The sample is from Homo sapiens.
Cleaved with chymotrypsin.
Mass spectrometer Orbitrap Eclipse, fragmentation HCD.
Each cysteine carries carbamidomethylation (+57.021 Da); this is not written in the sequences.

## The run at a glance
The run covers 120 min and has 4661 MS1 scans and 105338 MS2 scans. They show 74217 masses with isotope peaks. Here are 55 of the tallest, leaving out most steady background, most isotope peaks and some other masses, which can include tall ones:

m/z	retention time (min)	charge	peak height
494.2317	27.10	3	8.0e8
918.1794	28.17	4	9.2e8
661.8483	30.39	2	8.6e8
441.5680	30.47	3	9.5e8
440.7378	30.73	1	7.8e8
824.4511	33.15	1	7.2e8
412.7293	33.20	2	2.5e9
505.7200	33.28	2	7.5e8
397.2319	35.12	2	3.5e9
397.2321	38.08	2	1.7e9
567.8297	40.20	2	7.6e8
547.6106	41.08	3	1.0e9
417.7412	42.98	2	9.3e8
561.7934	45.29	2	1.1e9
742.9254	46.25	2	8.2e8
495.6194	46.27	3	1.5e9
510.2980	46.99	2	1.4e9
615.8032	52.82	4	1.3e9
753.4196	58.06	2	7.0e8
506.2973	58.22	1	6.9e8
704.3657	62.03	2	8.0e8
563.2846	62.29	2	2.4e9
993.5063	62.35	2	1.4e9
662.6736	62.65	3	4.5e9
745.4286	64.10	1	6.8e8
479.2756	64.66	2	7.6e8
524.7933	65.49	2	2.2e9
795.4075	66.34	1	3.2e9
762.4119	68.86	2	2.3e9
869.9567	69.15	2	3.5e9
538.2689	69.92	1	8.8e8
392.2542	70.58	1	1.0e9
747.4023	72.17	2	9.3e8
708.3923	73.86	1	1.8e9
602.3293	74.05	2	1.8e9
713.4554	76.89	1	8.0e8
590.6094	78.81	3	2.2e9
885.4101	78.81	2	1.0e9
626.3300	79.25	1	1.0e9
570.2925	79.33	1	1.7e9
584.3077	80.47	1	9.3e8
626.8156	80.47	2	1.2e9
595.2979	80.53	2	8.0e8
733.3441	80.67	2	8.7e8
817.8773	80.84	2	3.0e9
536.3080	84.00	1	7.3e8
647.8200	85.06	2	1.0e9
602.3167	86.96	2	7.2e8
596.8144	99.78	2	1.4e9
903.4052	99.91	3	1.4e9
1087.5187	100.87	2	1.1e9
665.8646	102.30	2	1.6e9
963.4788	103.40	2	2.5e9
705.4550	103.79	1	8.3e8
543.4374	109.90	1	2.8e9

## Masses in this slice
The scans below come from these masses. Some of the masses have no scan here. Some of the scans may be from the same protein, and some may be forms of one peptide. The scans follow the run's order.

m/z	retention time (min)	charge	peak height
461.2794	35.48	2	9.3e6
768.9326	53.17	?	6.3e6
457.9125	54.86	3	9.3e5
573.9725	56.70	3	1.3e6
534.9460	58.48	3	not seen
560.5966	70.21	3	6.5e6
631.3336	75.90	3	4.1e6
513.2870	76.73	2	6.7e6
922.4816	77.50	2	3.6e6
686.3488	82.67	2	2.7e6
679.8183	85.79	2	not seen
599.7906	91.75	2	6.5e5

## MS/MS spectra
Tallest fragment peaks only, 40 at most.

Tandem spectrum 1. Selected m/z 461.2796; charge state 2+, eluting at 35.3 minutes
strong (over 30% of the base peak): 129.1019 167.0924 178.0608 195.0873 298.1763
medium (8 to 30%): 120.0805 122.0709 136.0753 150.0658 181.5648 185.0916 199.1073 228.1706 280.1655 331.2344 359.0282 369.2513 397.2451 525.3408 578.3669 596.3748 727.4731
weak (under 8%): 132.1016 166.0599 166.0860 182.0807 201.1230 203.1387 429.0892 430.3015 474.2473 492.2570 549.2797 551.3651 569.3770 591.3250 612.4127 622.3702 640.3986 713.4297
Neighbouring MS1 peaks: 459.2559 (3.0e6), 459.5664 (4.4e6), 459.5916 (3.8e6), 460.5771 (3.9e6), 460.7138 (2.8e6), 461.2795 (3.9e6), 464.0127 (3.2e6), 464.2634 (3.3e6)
Best candidate: GHPSLVKAL - 99%
From: Kynurenine--oxoglutarate transaminase 3 (KYAT3, Q6YP21)
Fragment matches: 132.1016: y(1), 167.0924: a(2), 195.0873: b(2), 203.1387: y(2), 280.1655: internal PSL-H2O, 298.1763: internal PSL, 331.2344: y(3), 397.2451: internal PSLV, 430.3015: y(4), 474.2473: b(5)-H2O, 492.2570: b(5), 525.3408: internal PSLVK, 591.3250: b(6), 596.3748: internal PSLVKA, 612.4127: y(6)-H2O, 727.4731: y(7)

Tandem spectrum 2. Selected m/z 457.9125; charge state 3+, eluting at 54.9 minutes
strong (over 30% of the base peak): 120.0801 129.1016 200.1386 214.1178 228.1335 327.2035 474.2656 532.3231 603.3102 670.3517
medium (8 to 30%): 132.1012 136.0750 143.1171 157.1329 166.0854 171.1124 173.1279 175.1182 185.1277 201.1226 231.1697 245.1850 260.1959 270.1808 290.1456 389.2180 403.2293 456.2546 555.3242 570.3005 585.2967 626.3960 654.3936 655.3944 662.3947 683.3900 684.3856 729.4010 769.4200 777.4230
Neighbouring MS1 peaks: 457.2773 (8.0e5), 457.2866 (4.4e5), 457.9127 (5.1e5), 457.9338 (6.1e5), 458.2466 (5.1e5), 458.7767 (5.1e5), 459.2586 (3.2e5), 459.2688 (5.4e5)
Best candidate: GLRVEDVEALDR - 99%
From: Glycogen phosphorylase, brain form (PYGB, P11216)
Fragment matches: 143.1171: a(2), 171.1124: b(2), 175.1182: y(1), 290.1456: y(2), 403.2293: y(3), 456.2546: y(4)-H2O, 474.2656: y(4), 555.3242: b(5), 585.2967: y(5)-H2O, 603.3102: y(5), 670.3517: b(6), 769.4200: b(7)

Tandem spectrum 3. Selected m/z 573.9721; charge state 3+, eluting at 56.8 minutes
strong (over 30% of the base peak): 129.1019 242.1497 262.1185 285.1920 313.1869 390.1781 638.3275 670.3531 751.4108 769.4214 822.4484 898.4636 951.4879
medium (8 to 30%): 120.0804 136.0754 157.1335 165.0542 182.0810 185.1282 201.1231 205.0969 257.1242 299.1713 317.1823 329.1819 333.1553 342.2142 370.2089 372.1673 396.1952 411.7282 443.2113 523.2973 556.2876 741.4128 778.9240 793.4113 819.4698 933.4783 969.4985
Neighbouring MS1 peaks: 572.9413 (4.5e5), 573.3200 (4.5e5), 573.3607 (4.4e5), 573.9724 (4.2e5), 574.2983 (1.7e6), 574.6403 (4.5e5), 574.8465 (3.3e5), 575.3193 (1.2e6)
Compared with scan 2, the neutral mass is about 348.18 Da heavier. Recurring here: that scan's b(6) and b(7). Moved by the same mass: scan 2's y(1) to 523.2973 (y(4) here), y(2) to 638.3275 (y(5) here), y(3) to 751.4108 (y(6) here), y(4) to 822.4484 (y(7) here), y(5) to 951.4879 (y(8) here).
Best candidate: GLRVEDVEALDRKGY - 99%
From: Glycogen phosphorylase, brain form (PYGB, P11216)
Fragment matches: 136.0754: imm Y, 157.1335: internal AL-CO, 182.0810: y(1), 185.1282: internal AL, 411.7282: y(7)(2+), 443.2113: internal VEDV, 523.2973: y(4), 638.3275: y(5), 670.3531: b(6), 741.4128: b(13)(2+), 751.4108: y(6), 769.4214: b(7), 822.4484: y(7), 898.4636: b(8), 933.4783: y(8)-H2O, 951.4879: y(8), 969.4985: b(9)

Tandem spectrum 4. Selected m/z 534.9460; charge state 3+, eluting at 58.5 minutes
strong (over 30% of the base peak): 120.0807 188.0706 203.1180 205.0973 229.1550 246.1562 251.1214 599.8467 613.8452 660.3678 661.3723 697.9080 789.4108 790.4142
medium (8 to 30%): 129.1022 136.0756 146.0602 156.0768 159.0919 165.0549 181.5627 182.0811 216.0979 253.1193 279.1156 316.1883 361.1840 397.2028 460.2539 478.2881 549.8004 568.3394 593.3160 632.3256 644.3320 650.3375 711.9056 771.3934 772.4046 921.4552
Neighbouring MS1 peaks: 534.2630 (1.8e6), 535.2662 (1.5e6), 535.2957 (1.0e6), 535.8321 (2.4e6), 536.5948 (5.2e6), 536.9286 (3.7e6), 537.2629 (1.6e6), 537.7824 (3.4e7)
Best candidate: TNAKRIEGLDSNVW - 90%
From: Kynurenine--oxoglutarate transaminase 3 (KYAT3, Q6YP21)
Fragment matches: 159.0919: imm W, 205.0973: y(1), 216.0979: b(2), 549.8004: b(10)(2+), 593.3160: b(11)(2+), 650.3375: b(12)(2+)

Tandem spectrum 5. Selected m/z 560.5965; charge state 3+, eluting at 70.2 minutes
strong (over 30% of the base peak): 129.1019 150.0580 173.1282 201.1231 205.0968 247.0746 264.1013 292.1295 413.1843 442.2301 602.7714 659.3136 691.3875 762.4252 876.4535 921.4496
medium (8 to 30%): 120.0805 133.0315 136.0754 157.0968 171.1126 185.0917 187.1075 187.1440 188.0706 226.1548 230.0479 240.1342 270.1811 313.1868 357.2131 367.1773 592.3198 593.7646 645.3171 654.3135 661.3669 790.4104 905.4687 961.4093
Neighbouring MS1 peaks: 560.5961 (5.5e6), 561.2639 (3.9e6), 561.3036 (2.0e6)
Best candidate: SPKEPDCFKDIVNM - 99%
From: Glycogen phosphorylase, brain form (PYGB, P11216)
Fragment matches: 120.0805: imm F, 150.0580: y(1), 157.0968: b(3)(2+), 185.0917: b(2), 247.0746: y(2)-NH3, 264.1013: y(2), 313.1868: b(3), 357.2131: internal KDI, 442.2301: b(4), 593.7646: b(10)-H2O(2+), 602.7714: b(10)(2+), 654.3135: b(6), 659.3136: b(11)(2+), 961.4093: b(8)

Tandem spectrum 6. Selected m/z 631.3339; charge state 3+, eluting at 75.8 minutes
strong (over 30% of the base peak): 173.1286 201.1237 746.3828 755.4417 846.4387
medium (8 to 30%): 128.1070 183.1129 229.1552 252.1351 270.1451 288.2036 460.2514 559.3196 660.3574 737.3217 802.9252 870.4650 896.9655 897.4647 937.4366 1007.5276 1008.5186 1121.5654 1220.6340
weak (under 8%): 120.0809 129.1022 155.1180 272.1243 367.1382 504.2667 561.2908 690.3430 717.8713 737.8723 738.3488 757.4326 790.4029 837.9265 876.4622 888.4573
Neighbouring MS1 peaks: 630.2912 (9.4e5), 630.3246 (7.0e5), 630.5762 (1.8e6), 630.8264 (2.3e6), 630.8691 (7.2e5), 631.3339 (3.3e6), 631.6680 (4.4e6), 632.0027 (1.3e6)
Best candidate: VTSIGDVVNHDPVVGDRL - 99%
From: Glycogen phosphorylase, brain form (PYGB, P11216)
Fragment matches: 173.1286: a(2), 183.1129: b(2)-H2O, 201.1237: b(2), 270.1451: b(3)-H2O, 272.1243: internal GDV, 288.2036: y(2), 367.1382: internal NHD, 460.2514: y(4), 504.2667: y(9)(2+), 559.3196: y(5), 561.2908: y(10)(2+), 660.3574: y(12)(2+), 717.8713: y(13)(2+), 737.8723: y(14)-NH3(2+), 746.3828: y(14)(2+), 755.4417: y(7), 802.9252: y(15)(2+), 837.9265: y(16)-NH3(2+), 846.4387: y(16)(2+), 870.4650: y(8), 888.4573: y(17)-NH3(2+), 896.9655: y(17)(2+), 897.4647: y(17)(2+) 13C, 1007.5276: y(9), 1121.5654: y(10), 1220.6340: y(11)

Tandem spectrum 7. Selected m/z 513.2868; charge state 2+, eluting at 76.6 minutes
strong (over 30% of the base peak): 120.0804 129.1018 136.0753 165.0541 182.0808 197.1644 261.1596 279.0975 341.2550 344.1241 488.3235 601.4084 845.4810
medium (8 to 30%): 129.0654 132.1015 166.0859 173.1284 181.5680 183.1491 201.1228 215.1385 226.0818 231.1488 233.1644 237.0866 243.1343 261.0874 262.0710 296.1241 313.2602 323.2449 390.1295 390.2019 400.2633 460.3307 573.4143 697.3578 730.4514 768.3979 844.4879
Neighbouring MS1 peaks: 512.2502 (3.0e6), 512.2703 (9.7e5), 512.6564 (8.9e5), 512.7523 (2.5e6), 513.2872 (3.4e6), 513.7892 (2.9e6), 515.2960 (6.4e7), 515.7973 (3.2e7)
Best candidate: KVIFLENY - 99%
From: Glycogen phosphorylase, brain form (PYGB, P11216) (or a close relative)
Fragment matches: 120.0804: imm F, 136.0753: imm Y, 182.0808: y(1), 215.1385: internal LE-CO, 233.1644: internal IF-CO, 243.1343: internal LE, 261.1596: internal IF, 279.0975: y(2)-NH3, 296.1241: y(2), 313.2602: a(3), 323.2449: b(3)-H2O, 341.2550: b(3), 390.2019: internal FLE, 460.3307: a(4), 488.3235: b(4), 573.4143: a(5), 601.4084: b(5), 730.4514: b(6), 844.4879: b(7)

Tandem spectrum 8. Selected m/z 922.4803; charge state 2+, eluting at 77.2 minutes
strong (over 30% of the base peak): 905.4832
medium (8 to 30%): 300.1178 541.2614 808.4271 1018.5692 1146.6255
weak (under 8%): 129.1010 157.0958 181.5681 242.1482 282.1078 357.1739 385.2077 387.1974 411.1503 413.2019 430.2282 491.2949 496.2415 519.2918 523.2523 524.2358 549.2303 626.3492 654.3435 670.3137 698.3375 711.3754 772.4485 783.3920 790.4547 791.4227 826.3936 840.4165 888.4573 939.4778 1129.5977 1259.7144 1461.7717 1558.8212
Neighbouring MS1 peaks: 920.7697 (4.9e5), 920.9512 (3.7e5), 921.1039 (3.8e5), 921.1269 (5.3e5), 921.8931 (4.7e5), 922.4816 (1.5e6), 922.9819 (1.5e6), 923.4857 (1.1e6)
Best candidate: GVEPSDLQIPPPNIPRD - 99%
From: Glycogen phosphorylase, brain form (PYGB, P11216)
Fragment matches: 129.1010: a(2), 157.0958: b(2), 242.1482: internal LQ, 282.1078: internal PSD-H2O, 300.1178: internal PSD, 357.1739: internal DLQ, 387.1974: y(3), 413.2019: internal VEPS, 519.2918: internal PPPNI, 541.2614: internal PSDLQ, 654.3435: internal PSDLQI, 698.3375: b(7), 711.3754: y(6), 808.4271: y(7), 826.3936: b(8), 888.4573: y(8)-NH3, 905.4832: y(8), 939.4778: b(9), 1018.5692: y(9), 1129.5977: y(10)-NH3, 1146.6255: y(10), 1259.7144: y(11), 1461.7717: y(13), 1558.8212: y(14)

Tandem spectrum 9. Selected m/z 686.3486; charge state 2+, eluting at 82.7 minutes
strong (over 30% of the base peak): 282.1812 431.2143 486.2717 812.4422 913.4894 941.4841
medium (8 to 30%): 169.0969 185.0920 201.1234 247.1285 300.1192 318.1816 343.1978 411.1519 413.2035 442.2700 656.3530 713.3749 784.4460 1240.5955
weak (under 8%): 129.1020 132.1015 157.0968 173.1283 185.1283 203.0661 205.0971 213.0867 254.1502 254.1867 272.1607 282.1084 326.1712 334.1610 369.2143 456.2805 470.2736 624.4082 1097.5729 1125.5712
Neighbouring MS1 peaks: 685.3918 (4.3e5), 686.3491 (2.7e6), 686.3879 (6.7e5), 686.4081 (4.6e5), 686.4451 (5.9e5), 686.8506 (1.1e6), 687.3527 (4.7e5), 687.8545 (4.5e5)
Best candidate: AREIWGVEPSDL - 99%
From: Glycogen phosphorylase, brain form (PYGB, P11216)
Fragment matches: 129.1020: internal GV-CO, 132.1015: y(1), 157.0968: internal GV, 185.0920: internal PS, 203.0661: internal SD, 247.1285: y(2), 282.1084: internal PSD-H2O, 300.1192: internal PSD, 326.1712: internal VEP, 334.1610: y(3), 413.2035: y(4)-H2O, 431.2143: y(4), 470.2736: b(4), 656.3530: b(5), 713.3749: b(6), 784.4460: a(7), 812.4422: b(7), 913.4894: a(8), 941.4841: b(8), 1097.5729: a(10), 1125.5712: b(10), 1240.5955: b(11)

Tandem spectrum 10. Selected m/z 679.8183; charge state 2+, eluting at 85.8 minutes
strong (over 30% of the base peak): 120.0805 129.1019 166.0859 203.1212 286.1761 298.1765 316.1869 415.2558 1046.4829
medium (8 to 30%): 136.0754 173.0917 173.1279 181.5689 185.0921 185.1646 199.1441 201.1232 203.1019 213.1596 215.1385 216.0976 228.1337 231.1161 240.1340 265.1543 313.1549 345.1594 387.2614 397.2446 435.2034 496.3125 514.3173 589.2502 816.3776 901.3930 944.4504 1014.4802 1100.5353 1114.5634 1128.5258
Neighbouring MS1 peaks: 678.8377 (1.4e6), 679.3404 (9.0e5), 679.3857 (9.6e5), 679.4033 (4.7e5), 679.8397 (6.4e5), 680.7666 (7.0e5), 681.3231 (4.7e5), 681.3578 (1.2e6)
Best candidate: MVNIKEDTDFF - 99%
From: Complex I intermediate-associated protein 30, mitochondrial (NDUFAF1, Q9Y375)
Fragment matches: 120.0805: imm F, 166.0859: y(1), 203.1212: a(2), 231.1161: b(2), 313.1549: y(2), 345.1594: b(3), 901.3930: y(7), 1014.4802: y(8), 1046.4829: b(9), 1128.5258: y(9)

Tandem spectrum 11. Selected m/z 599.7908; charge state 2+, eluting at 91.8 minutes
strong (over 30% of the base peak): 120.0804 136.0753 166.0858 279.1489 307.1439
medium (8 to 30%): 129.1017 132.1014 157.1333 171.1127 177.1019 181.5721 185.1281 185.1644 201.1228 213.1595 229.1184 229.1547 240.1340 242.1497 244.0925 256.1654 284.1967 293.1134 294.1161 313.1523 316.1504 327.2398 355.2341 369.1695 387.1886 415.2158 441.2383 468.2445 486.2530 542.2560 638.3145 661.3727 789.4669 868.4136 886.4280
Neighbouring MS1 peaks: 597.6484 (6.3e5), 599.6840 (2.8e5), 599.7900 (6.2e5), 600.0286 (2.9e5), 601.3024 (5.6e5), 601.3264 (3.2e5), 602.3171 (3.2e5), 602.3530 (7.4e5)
Best candidate: QAVDQISSGFF - 85%
From: Glycogen phosphorylase, brain form (PYGB, P11216)
Fragment matches: 120.0804: imm F, 166.0858: y(1), 313.1523: y(2), 542.2560: b(5), 638.3145: b(6)-NH3, 868.4136: b(9)-H2O, 886.4280: b(9)

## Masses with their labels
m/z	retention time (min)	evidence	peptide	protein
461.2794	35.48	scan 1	GHPSLVKAL	KYAT3
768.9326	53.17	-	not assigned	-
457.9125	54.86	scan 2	GLRVEDVEALDR	PYGB
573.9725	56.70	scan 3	GLRVEDVEALDRKGY	PYGB
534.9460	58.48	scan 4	TNAKRIEGLDSNVW	KYAT3
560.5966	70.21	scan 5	SPKEPDCFKDIVNM	PYGB
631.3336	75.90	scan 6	VTSIGDVVNHDPVVGDRL	PYGB
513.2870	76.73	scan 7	KVIFLENY	PYGB (or a close relative)
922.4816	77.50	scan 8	GVEPSDLQIPPPNIPRD	PYGB
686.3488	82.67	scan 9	AREIWGVEPSDL	PYGB
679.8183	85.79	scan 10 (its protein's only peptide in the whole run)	MVNIKEDTDFF	NDUFAF1 (rests on one peptide)
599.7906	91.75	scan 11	QAVDQISSGFF	PYGB

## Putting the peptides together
- Scans 1 and 4: 2 peptides of Kynurenine--oxoglutarate transaminase 3 (KYAT3, Q6YP21). These scans cover residues 40-53 and 102-110 of its 454 residues.
- Scans 2, 3, 5, 6, 7, 8, 9 and 11: 8 peptides of Glycogen phosphorylase, brain form (PYGB, P11216). These scans cover residues 624-649, 713-727, 741-765 and 822-843 of its 843 residues. 1 of the peptides could also come from a close relative.